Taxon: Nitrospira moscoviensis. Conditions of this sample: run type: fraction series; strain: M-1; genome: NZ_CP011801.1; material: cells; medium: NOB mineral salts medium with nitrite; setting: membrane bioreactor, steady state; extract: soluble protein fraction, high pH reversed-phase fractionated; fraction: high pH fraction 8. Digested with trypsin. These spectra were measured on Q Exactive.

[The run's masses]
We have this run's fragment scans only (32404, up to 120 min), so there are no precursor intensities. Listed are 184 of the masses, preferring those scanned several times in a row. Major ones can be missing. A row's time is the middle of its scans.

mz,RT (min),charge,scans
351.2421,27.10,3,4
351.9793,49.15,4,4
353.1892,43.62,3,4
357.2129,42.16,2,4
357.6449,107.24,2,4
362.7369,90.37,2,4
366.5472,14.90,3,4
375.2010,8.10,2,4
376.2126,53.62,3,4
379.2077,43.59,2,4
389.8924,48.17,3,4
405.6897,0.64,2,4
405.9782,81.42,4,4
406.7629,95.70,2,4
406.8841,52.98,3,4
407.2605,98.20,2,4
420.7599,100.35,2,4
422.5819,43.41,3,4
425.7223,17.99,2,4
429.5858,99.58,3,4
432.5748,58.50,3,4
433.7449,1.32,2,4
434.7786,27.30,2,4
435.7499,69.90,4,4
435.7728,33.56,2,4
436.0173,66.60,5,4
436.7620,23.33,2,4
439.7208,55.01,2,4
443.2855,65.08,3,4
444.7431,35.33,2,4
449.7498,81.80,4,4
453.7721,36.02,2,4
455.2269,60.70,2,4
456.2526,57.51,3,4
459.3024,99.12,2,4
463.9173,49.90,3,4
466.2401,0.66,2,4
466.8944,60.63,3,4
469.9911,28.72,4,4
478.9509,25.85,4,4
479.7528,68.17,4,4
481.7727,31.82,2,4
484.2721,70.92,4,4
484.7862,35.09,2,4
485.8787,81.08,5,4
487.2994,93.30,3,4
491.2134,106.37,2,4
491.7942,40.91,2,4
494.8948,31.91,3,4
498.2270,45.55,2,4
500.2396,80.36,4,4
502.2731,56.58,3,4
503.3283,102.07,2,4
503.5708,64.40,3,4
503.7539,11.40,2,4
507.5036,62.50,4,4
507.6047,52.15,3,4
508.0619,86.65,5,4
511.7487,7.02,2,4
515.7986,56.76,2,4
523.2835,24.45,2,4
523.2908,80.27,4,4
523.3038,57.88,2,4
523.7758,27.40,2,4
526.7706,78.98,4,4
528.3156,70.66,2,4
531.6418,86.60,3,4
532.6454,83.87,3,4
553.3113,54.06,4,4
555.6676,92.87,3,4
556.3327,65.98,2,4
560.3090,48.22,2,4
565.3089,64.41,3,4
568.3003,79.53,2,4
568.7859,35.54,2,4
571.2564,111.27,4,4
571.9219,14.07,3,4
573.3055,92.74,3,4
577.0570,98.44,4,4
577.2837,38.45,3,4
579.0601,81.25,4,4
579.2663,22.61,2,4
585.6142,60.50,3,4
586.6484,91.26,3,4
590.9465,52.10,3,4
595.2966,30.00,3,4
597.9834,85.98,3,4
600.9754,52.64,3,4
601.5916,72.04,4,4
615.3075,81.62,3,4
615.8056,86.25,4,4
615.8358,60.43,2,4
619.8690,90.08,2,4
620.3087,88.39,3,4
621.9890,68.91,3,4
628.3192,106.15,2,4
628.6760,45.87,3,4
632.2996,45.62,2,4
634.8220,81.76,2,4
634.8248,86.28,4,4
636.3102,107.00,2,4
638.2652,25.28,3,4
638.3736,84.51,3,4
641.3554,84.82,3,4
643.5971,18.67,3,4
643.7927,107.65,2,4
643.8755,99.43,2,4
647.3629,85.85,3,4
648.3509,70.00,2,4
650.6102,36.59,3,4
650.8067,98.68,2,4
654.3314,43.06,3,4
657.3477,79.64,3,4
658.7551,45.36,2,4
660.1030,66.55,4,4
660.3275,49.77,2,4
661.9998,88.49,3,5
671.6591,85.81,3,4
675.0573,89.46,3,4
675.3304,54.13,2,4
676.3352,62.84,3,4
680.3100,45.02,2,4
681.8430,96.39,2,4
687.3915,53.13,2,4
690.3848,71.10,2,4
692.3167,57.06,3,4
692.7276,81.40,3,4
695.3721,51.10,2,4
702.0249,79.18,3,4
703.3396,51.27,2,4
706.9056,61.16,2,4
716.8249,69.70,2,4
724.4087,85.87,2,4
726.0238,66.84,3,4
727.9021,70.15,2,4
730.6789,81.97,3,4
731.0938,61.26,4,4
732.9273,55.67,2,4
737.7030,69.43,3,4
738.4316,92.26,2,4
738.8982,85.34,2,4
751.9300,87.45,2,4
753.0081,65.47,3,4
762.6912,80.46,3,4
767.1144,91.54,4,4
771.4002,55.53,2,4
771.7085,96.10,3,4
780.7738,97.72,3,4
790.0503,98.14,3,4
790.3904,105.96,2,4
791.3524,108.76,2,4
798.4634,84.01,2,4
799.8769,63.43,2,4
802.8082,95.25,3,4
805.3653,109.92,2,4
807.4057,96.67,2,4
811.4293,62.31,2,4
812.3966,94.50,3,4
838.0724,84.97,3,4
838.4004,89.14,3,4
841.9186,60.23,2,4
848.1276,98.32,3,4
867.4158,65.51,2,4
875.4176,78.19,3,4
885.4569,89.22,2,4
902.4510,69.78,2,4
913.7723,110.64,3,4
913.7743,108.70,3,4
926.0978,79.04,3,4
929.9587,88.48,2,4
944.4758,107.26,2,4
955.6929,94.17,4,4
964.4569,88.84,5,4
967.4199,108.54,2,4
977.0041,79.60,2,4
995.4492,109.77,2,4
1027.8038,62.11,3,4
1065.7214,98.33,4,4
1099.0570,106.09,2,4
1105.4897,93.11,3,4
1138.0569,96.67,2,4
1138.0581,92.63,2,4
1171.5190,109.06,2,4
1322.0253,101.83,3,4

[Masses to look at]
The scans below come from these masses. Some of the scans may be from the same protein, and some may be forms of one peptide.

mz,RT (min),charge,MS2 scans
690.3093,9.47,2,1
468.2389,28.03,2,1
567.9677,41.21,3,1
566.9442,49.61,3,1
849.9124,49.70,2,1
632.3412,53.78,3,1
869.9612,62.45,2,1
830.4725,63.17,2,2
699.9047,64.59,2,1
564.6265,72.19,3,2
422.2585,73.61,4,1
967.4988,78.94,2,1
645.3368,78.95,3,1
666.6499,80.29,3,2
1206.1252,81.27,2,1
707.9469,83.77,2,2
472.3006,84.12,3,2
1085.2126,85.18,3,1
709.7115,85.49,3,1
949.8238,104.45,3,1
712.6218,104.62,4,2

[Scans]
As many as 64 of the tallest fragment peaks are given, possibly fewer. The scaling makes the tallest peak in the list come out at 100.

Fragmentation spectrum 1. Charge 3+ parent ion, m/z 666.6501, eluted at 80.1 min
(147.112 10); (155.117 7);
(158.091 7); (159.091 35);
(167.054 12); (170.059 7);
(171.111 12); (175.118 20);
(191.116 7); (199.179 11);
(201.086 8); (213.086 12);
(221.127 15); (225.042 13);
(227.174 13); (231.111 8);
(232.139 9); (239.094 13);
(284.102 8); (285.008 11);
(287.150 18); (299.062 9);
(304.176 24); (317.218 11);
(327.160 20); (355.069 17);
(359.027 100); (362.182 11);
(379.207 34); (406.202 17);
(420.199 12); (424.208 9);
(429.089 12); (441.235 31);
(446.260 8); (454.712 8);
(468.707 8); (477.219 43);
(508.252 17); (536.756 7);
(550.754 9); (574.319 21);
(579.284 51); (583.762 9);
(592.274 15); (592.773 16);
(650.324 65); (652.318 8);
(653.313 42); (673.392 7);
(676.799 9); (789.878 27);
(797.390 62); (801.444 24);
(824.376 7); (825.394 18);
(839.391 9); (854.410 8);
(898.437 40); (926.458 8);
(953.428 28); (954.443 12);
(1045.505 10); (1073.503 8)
Leading candidate: FRHPDWNFTFAAEFGR - 99%
From: ATP-citrate lyase, beta subunit (aclB, A0A0K2G827)
Explained peaks:
  650.324 y(6)+
  797.390 y(7)+
  579.284 y(5)+
  477.219 b(7)++
  653.313 b(5)+
  898.437 y(8)+
  159.091 immonium W
  379.207 y(3)+
  441.235 b(3)+
  953.428 b(7)+
  304.176 b(2)+
  327.160 b(5)++
  175.118 y(1)+
  287.150 b(2)-NH3+
  508.252 y(4)+
  592.773 b(9)-H2O++ M+1
  592.274 b(9)-H2O++
  213.086 PD internal
  420.199 b(6)++
  362.182 y(3)-NH3+
  1045.505 y(9)+
  839.391 b(6)+
  424.208 b(3)-NH3+
  232.139 y(2)+
  550.754 b(8)++
  201.086 AE internal
  468.707 b(7)-NH3++
  158.091 y(1)-NH3+

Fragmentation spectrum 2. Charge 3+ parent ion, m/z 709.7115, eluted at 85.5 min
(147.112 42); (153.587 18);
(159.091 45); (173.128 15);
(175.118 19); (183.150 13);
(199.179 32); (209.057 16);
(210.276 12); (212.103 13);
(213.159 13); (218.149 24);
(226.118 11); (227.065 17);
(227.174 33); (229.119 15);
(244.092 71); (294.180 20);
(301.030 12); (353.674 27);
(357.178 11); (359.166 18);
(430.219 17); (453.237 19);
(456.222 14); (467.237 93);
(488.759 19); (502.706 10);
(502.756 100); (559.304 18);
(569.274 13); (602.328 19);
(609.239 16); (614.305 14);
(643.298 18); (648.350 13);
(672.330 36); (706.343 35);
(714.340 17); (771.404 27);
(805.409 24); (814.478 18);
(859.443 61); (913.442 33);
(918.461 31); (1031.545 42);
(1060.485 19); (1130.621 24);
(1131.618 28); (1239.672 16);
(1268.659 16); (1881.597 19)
Leading candidate: RSDALEVFLVHPGGPFWAK at M+1 - 99%
From: Phosphohydrolase (NITMOv2_2011, A0A0K2GBV8)
Explained peaks:
  859.443 y(8)+
  159.091 immonium W
  1031.545 b(9)+
  147.112 y(1)+
  672.330 b(6)+
  918.461 b(8)+
  1131.618 b(10)+ M+1
  771.404 b(7)+
  1130.621 b(10)+
  218.149 y(2)+
  359.166 b(3)+
  430.219 y(8)++
  456.222 PGGPF internal
  648.350 y(5)+
  212.103 PGG internal

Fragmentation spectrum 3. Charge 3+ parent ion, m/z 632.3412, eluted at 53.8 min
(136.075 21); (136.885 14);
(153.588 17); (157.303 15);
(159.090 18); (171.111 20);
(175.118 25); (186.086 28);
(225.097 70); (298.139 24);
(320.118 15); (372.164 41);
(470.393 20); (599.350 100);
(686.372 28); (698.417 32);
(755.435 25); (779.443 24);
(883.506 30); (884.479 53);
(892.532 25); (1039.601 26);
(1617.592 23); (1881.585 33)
Leading candidate: RLTLDVGQQPTPEALEK - 90%
From: ATP-citrate lyase, beta subunit (aclB, A0A0K2G827)
Explained peaks:
  599.350 b(5)+
  884.479 y(8)+
  698.417 b(6)+
  883.506 b(8)+
  686.372 y(6)+
  755.435 b(7)+
  298.139 PEA internal

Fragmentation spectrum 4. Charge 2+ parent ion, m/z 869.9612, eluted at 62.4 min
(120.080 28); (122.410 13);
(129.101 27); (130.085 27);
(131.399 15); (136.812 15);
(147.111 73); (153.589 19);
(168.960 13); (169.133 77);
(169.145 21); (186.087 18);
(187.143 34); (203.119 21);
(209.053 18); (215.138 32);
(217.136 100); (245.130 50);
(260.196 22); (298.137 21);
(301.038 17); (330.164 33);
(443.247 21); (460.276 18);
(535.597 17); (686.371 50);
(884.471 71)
Against scan 3, the neutral mass is about 156.09 Da lighter. Shared peaks include scan 3's y(6)+ and y(8)+. Moved by the same mass: that scan's b(5)+ to 443.247 (b(4)+ here).
Leading candidate: LTLDVGQQPTPEALEK - 90%
From: ATP-citrate lyase, beta subunit (aclB, A0A0K2G827)
Explained peaks:
  147.111 y(1)+
  884.471 y(8)+
  686.371 y(6)+
  187.143 a(2)+
  330.164 TLD internal
  215.138 b(2)+
  129.101 y(1)-H2O+
  130.085 y(1)-NH3+
  443.247 b(4)+
  298.137 PEA internal
  460.276 y(4)+

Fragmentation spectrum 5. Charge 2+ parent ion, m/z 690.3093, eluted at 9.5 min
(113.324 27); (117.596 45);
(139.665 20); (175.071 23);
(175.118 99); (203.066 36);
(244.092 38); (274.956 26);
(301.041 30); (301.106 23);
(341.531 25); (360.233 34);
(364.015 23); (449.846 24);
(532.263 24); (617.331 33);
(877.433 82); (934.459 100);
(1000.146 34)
Leading candidate: SDNEGPYQEGKR - 99%
From: Uncharacterized protein (NITMOv2_1109, A0A0K2G9C6)
Explained peaks:
  934.459 y(8)+
  175.118 y(1)+
  877.433 y(7)+
  244.092 NE internal
  203.066 b(2)+
  360.233 y(3)+
  617.331 y(5)+
  532.263 y(9)++
  175.071 a(2)+

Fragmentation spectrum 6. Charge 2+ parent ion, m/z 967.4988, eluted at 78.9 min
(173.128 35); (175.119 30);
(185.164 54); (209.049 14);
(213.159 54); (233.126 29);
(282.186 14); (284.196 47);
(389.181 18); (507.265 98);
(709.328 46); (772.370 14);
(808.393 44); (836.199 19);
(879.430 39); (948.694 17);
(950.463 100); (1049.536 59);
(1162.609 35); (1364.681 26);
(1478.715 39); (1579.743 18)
Leading candidate: VIAATNSDLVAAVSDGQFR - 99%
From: Nif-specific regulatory protein NifA (nifA, A0A0K2GIZ6)
Explained peaks:
  950.463 y(9)+
  507.265 y(4)+
  1049.536 y(10)+
  213.159 b(2)+
  185.164 a(2)+
  284.196 b(3)+
  709.328 y(6)+
  808.393 y(7)+
  1478.715 y(14)+
  879.430 y(8)+
  1162.609 y(11)+
  175.119 y(1)+
  1364.681 y(13)+
  1579.743 y(15)+
  772.370 b(8)+

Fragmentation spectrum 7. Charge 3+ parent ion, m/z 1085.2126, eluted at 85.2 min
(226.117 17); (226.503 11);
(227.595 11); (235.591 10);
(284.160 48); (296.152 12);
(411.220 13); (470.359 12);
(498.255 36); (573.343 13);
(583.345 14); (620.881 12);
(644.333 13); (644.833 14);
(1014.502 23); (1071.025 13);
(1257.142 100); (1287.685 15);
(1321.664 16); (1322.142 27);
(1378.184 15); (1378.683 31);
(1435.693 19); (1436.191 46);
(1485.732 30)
Leading candidate: SPVVDIEPQFLSTPASPAEPSSNLTDIERR at M+1 - 85%
From: Nif-specific regulatory protein NifA (nifA, A0A0K2GIZ6)
Explained peaks:
  1257.142 y(23)++
  284.160 b(3)+
  1436.191 y(26)++ M+1
  498.255 b(5)+
  1378.683 y(25)++ M+1
  1014.502 y(19)++
  1435.693 y(26)++
  226.117 PQ internal
  1321.664 y(24)++
  1287.685 y(11)+
  1378.184 y(25)++
  644.833 y(11)++ M+1
  411.220 PVVD internal
  644.333 y(11)++
  573.343 y(4)+
  1071.025 y(20)++

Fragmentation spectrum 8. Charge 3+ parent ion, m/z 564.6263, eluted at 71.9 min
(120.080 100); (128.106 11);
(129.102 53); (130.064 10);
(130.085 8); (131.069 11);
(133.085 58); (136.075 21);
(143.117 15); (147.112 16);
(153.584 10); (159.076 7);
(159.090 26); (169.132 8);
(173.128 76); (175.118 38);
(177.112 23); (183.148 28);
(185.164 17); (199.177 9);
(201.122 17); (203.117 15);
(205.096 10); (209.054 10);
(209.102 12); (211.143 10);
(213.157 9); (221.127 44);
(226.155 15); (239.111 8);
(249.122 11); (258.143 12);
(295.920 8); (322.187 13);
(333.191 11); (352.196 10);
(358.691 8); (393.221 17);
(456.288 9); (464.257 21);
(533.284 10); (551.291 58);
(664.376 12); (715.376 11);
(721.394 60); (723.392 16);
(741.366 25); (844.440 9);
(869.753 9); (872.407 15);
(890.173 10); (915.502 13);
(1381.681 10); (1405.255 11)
Leading candidate: LTHNFGAMVGLSAAFR - 99%
From: Nif-specific regulatory protein NifA (nifA, A0A0K2GIZ6)
Explained peaks:
  120.080 immonium F
  721.394 y(7)+
  551.291 y(5)+
  175.118 y(1)+
  741.366 b(7)+
  464.257 y(4)+
  393.221 y(3)+
  872.407 b(8)+
  322.187 y(2)+
  258.143 GLS internal
  664.376 y(6)+
  352.196 b(3)+
  533.284 y(5)-H2O+

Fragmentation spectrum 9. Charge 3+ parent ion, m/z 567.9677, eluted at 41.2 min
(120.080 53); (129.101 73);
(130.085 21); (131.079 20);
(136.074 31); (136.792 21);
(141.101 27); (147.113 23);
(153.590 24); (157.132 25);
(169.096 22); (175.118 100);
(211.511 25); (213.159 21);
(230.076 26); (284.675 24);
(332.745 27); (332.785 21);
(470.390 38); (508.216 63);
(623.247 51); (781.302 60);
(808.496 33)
Leading candidate: LKRPALELSADSMDR - 90%
From: Nif-specific regulatory protein NifA (nifA, A0A0K2GIZ6)
Explained peaks:
  175.118 y(1)+
  508.216 y(4)+
  781.302 y(7)+
  623.247 y(5)+
  808.496 b(7)+

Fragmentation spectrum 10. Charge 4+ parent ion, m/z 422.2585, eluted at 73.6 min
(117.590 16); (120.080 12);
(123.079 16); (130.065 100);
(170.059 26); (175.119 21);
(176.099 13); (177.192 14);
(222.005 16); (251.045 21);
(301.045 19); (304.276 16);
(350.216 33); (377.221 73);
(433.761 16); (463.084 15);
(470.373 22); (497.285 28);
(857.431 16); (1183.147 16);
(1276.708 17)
Leading candidate: LHVFPILLPPLRDR - 90%
From: Nif-specific regulatory protein NifA (nifA, A0A0K2GIZ6)
Explained peaks:
  377.221 y(6)++
  350.216 b(3)+
  497.285 b(4)+
  175.119 y(1)+
  433.761 y(7)++
  120.080 immonium F

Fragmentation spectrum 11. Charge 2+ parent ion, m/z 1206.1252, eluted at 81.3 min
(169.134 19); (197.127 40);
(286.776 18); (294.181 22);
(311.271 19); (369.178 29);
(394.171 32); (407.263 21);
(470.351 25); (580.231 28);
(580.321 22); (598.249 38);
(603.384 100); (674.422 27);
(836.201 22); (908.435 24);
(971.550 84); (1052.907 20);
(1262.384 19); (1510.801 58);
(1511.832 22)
Leading candidate: QAAGTEGLATPVVEDPEAAPVIFK at M+1 - 90%
From: Uncharacterized protein (NITMOv2_1109, A0A0K2G9C6)
Explained peaks:
  603.384 y(5)+
  971.550 y(9)+
  1510.801 y(14)+
  197.127 PV internal
  598.249 b(7)-NH3+
  369.178 PEAA internal
  674.422 y(6)+
  294.181 y(2)+
  407.263 y(3)+
  169.134 PV-CO internal

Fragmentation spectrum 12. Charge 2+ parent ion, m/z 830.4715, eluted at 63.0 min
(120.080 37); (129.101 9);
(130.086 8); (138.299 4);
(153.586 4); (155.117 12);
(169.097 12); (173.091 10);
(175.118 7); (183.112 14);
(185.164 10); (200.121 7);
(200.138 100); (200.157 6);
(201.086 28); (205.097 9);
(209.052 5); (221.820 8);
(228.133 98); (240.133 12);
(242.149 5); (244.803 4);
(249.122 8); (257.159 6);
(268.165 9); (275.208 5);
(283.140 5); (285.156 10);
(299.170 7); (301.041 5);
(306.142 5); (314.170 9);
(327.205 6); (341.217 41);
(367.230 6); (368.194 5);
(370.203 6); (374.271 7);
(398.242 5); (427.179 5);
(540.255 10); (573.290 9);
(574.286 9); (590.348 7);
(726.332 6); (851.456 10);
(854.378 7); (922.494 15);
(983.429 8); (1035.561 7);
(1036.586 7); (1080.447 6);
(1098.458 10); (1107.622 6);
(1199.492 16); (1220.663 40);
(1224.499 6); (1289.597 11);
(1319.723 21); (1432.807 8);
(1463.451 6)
Leading candidate: NIIVGGAIANFTDVKK - 99%
From: ATP-citrate lyase, beta subunit (aclB, A0A0K2G827)
Explained peaks:
  200.138 a(2)+
  228.133 b(2)+
  341.217 b(3)+
  1220.663 y(12)+
  120.080 immonium F
  1319.723 y(13)+
  922.494 y(8)+
  285.156 VGGA internal
  851.456 y(7)+
  129.101 y(1)-H2O+
  130.086 y(1)-NH3+
  1432.807 y(14)+
  249.122 FT internal
  299.170 IAN internal
  374.271 y(3)+
  590.348 y(5)+
  242.149 GAI internal
  275.208 y(2)+

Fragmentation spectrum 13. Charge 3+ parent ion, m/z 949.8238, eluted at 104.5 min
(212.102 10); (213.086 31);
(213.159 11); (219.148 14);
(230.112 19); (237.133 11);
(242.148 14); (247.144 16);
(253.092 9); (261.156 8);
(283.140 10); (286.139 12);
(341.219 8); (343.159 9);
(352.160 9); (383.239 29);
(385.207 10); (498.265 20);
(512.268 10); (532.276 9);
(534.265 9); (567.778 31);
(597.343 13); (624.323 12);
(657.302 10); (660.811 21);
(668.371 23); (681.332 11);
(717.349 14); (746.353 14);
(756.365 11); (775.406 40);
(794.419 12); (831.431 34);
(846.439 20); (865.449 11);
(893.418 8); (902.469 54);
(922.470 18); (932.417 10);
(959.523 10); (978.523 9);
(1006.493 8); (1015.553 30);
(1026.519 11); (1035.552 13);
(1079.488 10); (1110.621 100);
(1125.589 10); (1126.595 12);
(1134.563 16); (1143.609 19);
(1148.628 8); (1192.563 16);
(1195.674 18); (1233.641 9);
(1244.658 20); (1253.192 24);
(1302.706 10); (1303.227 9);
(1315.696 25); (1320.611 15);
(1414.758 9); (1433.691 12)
Leading candidate: GEPDPGHLEFLQLVATQIAYAVDHVK - 99%
From: Nif-specific regulatory protein NifA (nifA, A0A0K2GIZ6)
Explained peaks:
  902.469 y(8)+
  831.431 y(7)+
  1015.553 y(9)+
  383.239 y(3)+
  1315.696 y(12)+
  668.371 y(6)+
  660.811 b(12)++
  1244.658 y(11)+
  498.265 y(4)+
  1143.609 y(10)+
  1192.563 b(11)+
  1320.611 b(12)+
  717.349 b(13)++
  1433.691 b(13)+
  1126.595 y(10)-NH3+
  286.139 AVD internal
  681.332 PGHLEF internal
  1079.488 b(10)+
  1125.589 y(10)-H2O+
  932.417 b(9)+
  534.265 PGHLE internal
  1414.758 y(13)+
  352.160 VDH internal
  341.219 QLV internal

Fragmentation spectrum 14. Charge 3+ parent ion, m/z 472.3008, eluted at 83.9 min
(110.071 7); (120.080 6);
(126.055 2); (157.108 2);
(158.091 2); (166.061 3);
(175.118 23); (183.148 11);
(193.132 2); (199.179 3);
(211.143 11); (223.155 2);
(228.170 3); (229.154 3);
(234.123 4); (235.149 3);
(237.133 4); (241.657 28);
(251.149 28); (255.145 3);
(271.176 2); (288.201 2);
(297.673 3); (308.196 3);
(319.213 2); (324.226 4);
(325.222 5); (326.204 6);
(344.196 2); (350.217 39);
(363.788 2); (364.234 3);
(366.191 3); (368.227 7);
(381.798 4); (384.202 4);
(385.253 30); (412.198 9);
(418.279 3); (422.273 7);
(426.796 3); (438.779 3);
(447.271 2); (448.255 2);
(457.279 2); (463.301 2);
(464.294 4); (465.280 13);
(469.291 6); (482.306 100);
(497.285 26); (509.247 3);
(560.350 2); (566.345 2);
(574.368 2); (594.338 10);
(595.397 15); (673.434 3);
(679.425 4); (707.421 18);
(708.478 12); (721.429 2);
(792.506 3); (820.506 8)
Relative to scan 10, the neutral mass is about 271.12 Da lighter. Shared peaks include that scan's b(3)+, b(4)+ and y(1)+. Shifted by that mass, divided by the ion's charge: scan 10's y(6)++ to 241.657 (y(4)++ here).
Leading candidate: LHVFPILLPPLR - 99%
From: Nif-specific regulatory protein NifA (nifA, A0A0K2GIZ6)
Explained peaks:
  482.306 y(4)+
  350.217 b(3)+
  385.253 y(3)+
  251.149 b(2)+
  241.657 y(4)++
  497.285 b(4)+
  175.118 y(1)+
  707.421 b(6)+
  465.280 y(4)-NH3+
  708.478 y(6)+
  211.143 PI internal
  183.148 PI-CO internal
  594.338 b(5)+
  820.506 b(7)+
  110.071 immonium H
  368.227 y(3)-NH3+
  469.291 a(4)+
  120.080 immonium F
  464.294 y(4)-H2O+
  384.202 HVF internal
  679.425 a(6)+
  324.226 PIL internal
  237.133 HV internal
  308.196 LPP internal
  297.673 b(5)++
  792.506 a(7)+
  223.155 a(2)+
  574.368 y(10)-NH3++
  344.196 VFP internal
  271.176 y(2)-NH3+
  158.091 y(1)-NH3+
  288.201 y(2)+
  157.108 y(1)-H2O+
  566.345 a(5)+
  457.279 VFPI internal
  193.132 y(3)++

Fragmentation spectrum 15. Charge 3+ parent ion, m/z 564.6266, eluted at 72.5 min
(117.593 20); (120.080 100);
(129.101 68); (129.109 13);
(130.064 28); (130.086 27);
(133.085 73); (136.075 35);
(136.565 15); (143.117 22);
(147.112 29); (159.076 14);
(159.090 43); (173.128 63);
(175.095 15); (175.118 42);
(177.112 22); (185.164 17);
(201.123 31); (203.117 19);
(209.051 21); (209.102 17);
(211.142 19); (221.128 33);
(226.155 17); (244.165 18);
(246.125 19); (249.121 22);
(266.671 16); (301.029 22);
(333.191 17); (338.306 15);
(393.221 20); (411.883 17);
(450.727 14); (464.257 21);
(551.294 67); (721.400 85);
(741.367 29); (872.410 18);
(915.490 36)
Same precursor as scan 8. The peaks in common include scan 8's b(7)+, b(8)+, y(1)+, y(3)+, y(4)+, y(5)+ and y(7)+.
Leading candidate: LTHNFGAMVGLSAAFR - 90%
From: Nif-specific regulatory protein NifA (nifA, A0A0K2GIZ6)
Explained peaks:
  120.080 immonium F
  721.400 y(7)+
  551.294 y(5)+
  175.118 y(1)+
  741.367 b(7)+
  464.257 y(4)+
  393.221 y(3)+
  872.410 b(8)+

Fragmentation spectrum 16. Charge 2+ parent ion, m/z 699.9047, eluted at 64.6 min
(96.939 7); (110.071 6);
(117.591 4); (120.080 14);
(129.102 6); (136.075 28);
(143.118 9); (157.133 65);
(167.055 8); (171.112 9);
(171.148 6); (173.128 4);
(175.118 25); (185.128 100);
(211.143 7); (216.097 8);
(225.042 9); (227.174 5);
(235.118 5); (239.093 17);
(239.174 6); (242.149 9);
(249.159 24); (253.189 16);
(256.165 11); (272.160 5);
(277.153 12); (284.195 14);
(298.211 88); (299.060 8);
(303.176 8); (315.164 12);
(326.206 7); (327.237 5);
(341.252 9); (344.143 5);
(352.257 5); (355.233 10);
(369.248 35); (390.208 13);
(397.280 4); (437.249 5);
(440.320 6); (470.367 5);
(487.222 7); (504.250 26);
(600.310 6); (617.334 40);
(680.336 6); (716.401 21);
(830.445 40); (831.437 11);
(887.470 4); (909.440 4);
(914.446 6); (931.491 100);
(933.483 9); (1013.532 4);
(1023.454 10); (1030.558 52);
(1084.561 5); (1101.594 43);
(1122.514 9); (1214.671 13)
Leading candidate: ALLAVTNVLNSQR - 99%
From: Nif-specific regulatory protein NifA (nifA, A0A0K2GIZ6)
Explained peaks:
  185.128 b(2)+
  931.491 y(8)+
  298.211 b(3)+
  157.133 a(2)+
  1030.558 y(9)+
  1101.594 y(10)+
  617.334 y(5)+
  830.445 y(7)+
  369.248 b(4)+
  504.250 y(4)+
  175.118 y(1)+
  716.401 y(6)+
  284.195 LAV internal
  1214.671 y(11)+
  390.208 y(3)+
  315.164 VTN internal
  341.252 a(4)+
  171.112 AV internal
  143.118 AV-CO internal
  303.176 y(2)+
  216.097 TN internal
  487.222 y(4)-NH3+
  600.310 y(5)-NH3+
  1084.561 y(10)-NH3+
  272.160 AVT internal
  227.174 LL internal
  1013.532 y(9)-NH3+
  397.280 LLAV internal

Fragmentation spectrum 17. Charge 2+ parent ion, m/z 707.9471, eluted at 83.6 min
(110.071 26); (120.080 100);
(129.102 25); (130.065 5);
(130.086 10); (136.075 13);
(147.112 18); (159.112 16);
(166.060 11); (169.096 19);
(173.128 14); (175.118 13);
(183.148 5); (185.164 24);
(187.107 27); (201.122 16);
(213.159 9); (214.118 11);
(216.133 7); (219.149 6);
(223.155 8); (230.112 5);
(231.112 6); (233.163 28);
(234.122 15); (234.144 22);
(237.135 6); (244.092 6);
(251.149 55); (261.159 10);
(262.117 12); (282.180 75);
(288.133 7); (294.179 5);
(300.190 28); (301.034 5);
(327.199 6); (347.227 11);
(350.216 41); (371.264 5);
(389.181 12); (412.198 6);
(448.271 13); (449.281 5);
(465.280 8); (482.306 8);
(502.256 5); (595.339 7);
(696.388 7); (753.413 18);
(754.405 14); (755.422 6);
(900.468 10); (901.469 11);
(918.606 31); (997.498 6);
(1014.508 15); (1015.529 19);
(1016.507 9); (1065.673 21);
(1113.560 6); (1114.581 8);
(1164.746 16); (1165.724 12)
Same neutral mass as scan 14, in a different charge state and at about the same time. Recurring here: that scan's b(2)+, b(3)+, y(1)+ and y(4)+.
Leading candidate: LHVFPILLPPLR - 90%
From: Nif-specific regulatory protein NifA (nifA, A0A0K2GIZ6)
Explained peaks:
  120.080 immonium F
  251.149 b(2)+
  350.216 b(3)+
  918.606 y(8)+
  110.071 immonium H
  1065.673 y(9)+
  1164.746 y(10)+
  175.118 y(1)+
  223.155 a(2)+
  465.280 y(4)-NH3+
  482.306 y(4)+
Probable co-eluting peptide: VSLVNFGTFTISK (2+), giving y(1)+ 147.112, b(2)+ 187.107, y(2)+ 234.144, b(3)+ 300.190, y(3)+ 347.227, y(4)+ 448.271, y(5)+ 595.339, y(6)+ 696.388, y(7)+ 753.413

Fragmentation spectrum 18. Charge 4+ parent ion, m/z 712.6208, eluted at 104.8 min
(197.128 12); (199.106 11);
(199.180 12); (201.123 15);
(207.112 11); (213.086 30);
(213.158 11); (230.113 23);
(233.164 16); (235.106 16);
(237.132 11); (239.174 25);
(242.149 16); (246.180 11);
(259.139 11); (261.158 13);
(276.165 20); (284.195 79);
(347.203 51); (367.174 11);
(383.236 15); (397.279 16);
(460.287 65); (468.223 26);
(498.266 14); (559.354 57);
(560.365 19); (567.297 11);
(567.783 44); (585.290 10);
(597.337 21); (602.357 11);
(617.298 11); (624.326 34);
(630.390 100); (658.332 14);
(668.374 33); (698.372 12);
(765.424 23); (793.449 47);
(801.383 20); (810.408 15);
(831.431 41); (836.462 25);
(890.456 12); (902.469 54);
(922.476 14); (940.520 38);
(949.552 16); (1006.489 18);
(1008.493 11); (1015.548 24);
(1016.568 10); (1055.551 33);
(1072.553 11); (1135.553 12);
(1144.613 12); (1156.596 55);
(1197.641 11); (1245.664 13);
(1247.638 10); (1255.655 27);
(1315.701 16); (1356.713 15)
Same neutral mass as scan 13, in a different charge state and at about the same time. The peaks in common include scan 13's y(3)+, y(4)+, y(6)+, y(7)+, y(8)+, y(9)+ and y(12)+.
Leading candidate: GEPDPGHLEFLQLVATQIAYAVDHVK - 90%
From: Nif-specific regulatory protein NifA (nifA, A0A0K2GIZ6)
Explained peaks:
  902.469 y(8)+
  831.431 y(7)+
  668.374 y(6)+
  1015.548 y(9)+
  597.337 y(5)+
  1315.701 y(12)+
  383.236 y(3)+
  498.266 y(4)+
  246.180 y(2)+
Probable co-eluting peptide: VAILPTWTVTDFYAVLATR (3+), giving y(2)+ 276.165, b(3)+ 284.195, y(3)+ 347.203, b(4)+ 397.279, y(4)+ 460.287, y(5)+ 559.354, y(6)+ 630.390, y(7)+ 793.449, y(8)+ 940.520, y(9)+ 1055.551, y(10)+ 1156.596, b(11)+ 1197.641, y(11)+ 1255.655, y(12)+ 1356.713

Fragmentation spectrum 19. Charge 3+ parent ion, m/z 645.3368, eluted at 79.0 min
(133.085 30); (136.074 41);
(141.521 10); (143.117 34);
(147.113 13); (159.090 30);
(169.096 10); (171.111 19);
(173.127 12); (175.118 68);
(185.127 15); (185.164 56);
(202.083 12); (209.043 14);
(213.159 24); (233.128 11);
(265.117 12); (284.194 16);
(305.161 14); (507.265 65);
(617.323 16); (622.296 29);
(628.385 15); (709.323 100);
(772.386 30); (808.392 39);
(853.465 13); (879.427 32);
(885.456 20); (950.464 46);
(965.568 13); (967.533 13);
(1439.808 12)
The same neutral mass as scan 6, in a different charge state and at about the same time. The peaks in common include that scan's b(3)+, b(8)+, y(1)+, y(4)+, y(6)+, y(7)+, y(8)+ and y(9)+.
Leading candidate: VIAATNSDLVAAVSDGQFR - 99%
From: Nif-specific regulatory protein NifA (nifA, A0A0K2GIZ6)
Explained peaks:
  709.323 y(6)+
  175.118 y(1)+
  507.265 y(4)+
  185.164 a(2)+
  950.464 y(9)+
  808.392 y(7)+
  143.117 VA-CO internal
  879.427 y(8)+
  772.386 b(8)+
  622.296 y(5)+
  213.159 b(2)+
  885.456 b(9)+
  171.111 VA internal
  284.194 b(3)+
  185.127 IA internal
  305.161 y(2)-NH3+
  202.083 NS internal

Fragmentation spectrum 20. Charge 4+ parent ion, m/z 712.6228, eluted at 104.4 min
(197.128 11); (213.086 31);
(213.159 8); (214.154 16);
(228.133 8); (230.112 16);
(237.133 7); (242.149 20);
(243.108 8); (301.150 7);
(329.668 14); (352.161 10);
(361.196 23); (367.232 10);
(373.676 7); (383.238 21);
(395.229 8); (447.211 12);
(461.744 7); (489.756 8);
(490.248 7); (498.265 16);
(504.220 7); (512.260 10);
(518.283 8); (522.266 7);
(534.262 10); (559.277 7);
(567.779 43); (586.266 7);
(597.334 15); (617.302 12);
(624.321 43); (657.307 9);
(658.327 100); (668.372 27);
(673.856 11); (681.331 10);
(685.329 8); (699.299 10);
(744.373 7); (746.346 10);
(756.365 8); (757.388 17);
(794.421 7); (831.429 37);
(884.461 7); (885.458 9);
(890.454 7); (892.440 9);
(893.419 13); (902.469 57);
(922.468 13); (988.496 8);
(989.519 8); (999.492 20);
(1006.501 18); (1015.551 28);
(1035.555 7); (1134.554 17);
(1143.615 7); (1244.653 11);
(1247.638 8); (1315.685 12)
Same precursor as scan 18 and at about the same time. The peaks in common include that scan's y(3)+, y(4)+, y(5)+, y(6)+, y(7)+, y(8)+, y(9)+ and y(12)+.
Leading candidate: GEPDPGHLEFLQLVATQIAYAVDHVK - 90%
From: Nif-specific regulatory protein NifA (nifA, A0A0K2GIZ6)
Explained peaks:
  902.469 y(8)+
  831.429 y(7)+
  1015.551 y(9)+
  668.372 y(6)+
  383.238 y(3)+
  498.265 y(4)+
  597.334 y(5)+
  617.302 PDPGHL internal
  1315.685 y(12)+
  1244.653 y(11)+
  681.331 PGHLEF internal
  534.262 PGHLE internal
  352.161 VDH internal
  885.458 y(8)-NH3+
  301.150 ATQ internal
  504.220 PDPGH internal
  884.461 y(8)-H2O+
  1143.615 y(10)+

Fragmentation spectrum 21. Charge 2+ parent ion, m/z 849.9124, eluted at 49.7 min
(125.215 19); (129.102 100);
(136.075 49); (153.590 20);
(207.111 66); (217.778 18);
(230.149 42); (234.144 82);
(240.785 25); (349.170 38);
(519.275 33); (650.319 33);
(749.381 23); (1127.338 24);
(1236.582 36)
Leading candidate: AYTKDELEVMAVDSK - 90%
From: ATP-citrate lyase, beta subunit (aclB, A0A0K2G827)
Explained peaks:
  129.102 y(1)-H2O+
  234.144 y(2)+
  207.111 a(2)+
  136.075 immonium Y
  230.149 TK internal
  349.170 y(3)+
  519.275 y(5)+
  650.319 y(6)+
  749.381 y(7)+

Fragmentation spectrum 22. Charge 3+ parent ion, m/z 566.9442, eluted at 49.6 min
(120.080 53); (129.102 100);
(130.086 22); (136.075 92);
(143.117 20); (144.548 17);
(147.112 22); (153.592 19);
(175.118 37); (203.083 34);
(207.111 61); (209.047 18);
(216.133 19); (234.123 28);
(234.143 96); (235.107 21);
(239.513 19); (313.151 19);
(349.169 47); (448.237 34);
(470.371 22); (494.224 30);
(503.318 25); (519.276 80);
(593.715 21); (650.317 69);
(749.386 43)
The same neutral mass as scan 21, at another charge and at about the same time. The peaks in common include that scan's y(2)+, y(3)+, y(5)+, y(6)+ and y(7)+.
Leading candidate: AYTKDELEVMAVDSK - 99%
From: ATP-citrate lyase, beta subunit (aclB, A0A0K2G827)
Explained peaks:
  129.102 y(1)-H2O+
  234.143 y(2)+
  136.075 immonium Y
  519.276 y(5)+
  650.317 y(6)+
  207.111 a(2)+
  349.169 y(3)+
  749.386 y(7)+
  448.237 y(4)+
  203.083 MA internal
  147.112 y(1)+
  130.086 y(1)-NH3+
  235.107 b(2)+
  216.133 y(2)-H2O+

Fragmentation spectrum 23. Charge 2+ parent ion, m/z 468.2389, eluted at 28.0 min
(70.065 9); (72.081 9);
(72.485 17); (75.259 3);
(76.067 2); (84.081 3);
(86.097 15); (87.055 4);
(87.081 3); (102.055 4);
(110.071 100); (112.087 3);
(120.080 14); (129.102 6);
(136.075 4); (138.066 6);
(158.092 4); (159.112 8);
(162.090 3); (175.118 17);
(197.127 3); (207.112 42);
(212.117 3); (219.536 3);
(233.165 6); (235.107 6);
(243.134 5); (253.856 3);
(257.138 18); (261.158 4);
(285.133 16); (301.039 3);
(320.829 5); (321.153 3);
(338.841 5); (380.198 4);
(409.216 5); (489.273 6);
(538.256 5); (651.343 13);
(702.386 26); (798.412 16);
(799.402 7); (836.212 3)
Leading candidate: HFLEAYR - 99%
From: Nif-specific regulatory protein NifA (nifA, A0A0K2GIZ6)
Explained peaks:
  110.071 immonium H
  207.112 AY-CO internal
  257.138 a(2)+
  175.118 y(1)+
  798.412 y(6)+
  285.133 b(2)+
  86.097 immonium L/I
  120.080 immonium F
  651.343 y(5)+
  235.107 AY internal
  233.165 FL-CO internal
  538.256 y(4)+
  243.134 LE internal
  409.216 y(3)+
  136.075 immonium Y
  261.158 FL internal
  102.055 immonium E
  158.092 y(1)-NH3+
  321.153 y(2)-NH3+
  112.087 immonium R-NH3

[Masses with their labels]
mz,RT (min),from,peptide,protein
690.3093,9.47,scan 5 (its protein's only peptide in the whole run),SDNEGPYQEGKR,Uncharacterized protein (A0A0K2G9C6) (rests on one peptide)
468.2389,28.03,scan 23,HFLEAYR,nifA
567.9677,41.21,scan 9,LKRPALELSADSMDR,nifA
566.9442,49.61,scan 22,AYTKDELEVMAVDSK,aclB
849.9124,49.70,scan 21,AYTKDELEVMAVDSK,aclB
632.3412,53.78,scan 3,RLTLDVGQQPTPEALEK,aclB
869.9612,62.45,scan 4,LTLDVGQQPTPEALEK,aclB
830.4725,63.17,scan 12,NIIVGGAIANFTDVKK,aclB
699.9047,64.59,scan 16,ALLAVTNVLNSQR,nifA
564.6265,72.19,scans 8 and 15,LTHNFGAMVGLSAAFR,nifA
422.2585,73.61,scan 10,LHVFPILLPPLRDR,nifA
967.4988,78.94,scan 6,VIAATNSDLVAAVSDGQFR,nifA
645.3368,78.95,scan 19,VIAATNSDLVAAVSDGQFR,nifA
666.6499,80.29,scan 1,FRHPDWNFTFAAEFGR,aclB
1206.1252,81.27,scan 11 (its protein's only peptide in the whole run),QAAGTEGLATPVVEDPEAAPVIFK at M+1,Uncharacterized protein (A0A0K2G9C6) (rests on one peptide)
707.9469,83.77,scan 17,LHVFPILLPPLR,nifA
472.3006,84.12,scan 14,LHVFPILLPPLR,nifA
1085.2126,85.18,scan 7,SPVVDIEPQFLSTPASPAEPSSNLTDIERR at M+1,nifA
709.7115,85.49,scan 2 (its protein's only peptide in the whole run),RSDALEVFLVHPGGPFWAK at M+1,Phosphohydrolase (A0A0K2GBV8) (rests on one peptide)
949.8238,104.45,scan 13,GEPDPGHLEFLQLVATQIAYAVDHVK,nifA
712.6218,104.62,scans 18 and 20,GEPDPGHLEFLQLVATQIAYAVDHVK,nifA

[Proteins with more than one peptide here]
- Scans 1, 3, 4, 12, 21 and 22: 5 peptides of ATP-citrate lyase, beta subunit (aclB, A0A0K2G827). These scans cover residues 137-153, 216-246 and 315-330 of its 398 residues.
- Scans 5 and 11: 2 peptides of Uncharacterized protein (NITMOv2_1109, A0A0K2G9C6). These scans cover residues 2-13 and 44-67 of its 205 residues.
- Scans 6, 7, 8, 9, 10, 13, 14, 15, 16, 17, 18, 19, 20 and 23: 9 peptides of Nif-specific regulatory protein NifA (nifA, A0A0K2GIZ6). These scans cover residues 10-22, 141-166, 191-206, 334-352, 359-372, 382-388, 391-405 and 431-460 of its 508 residues.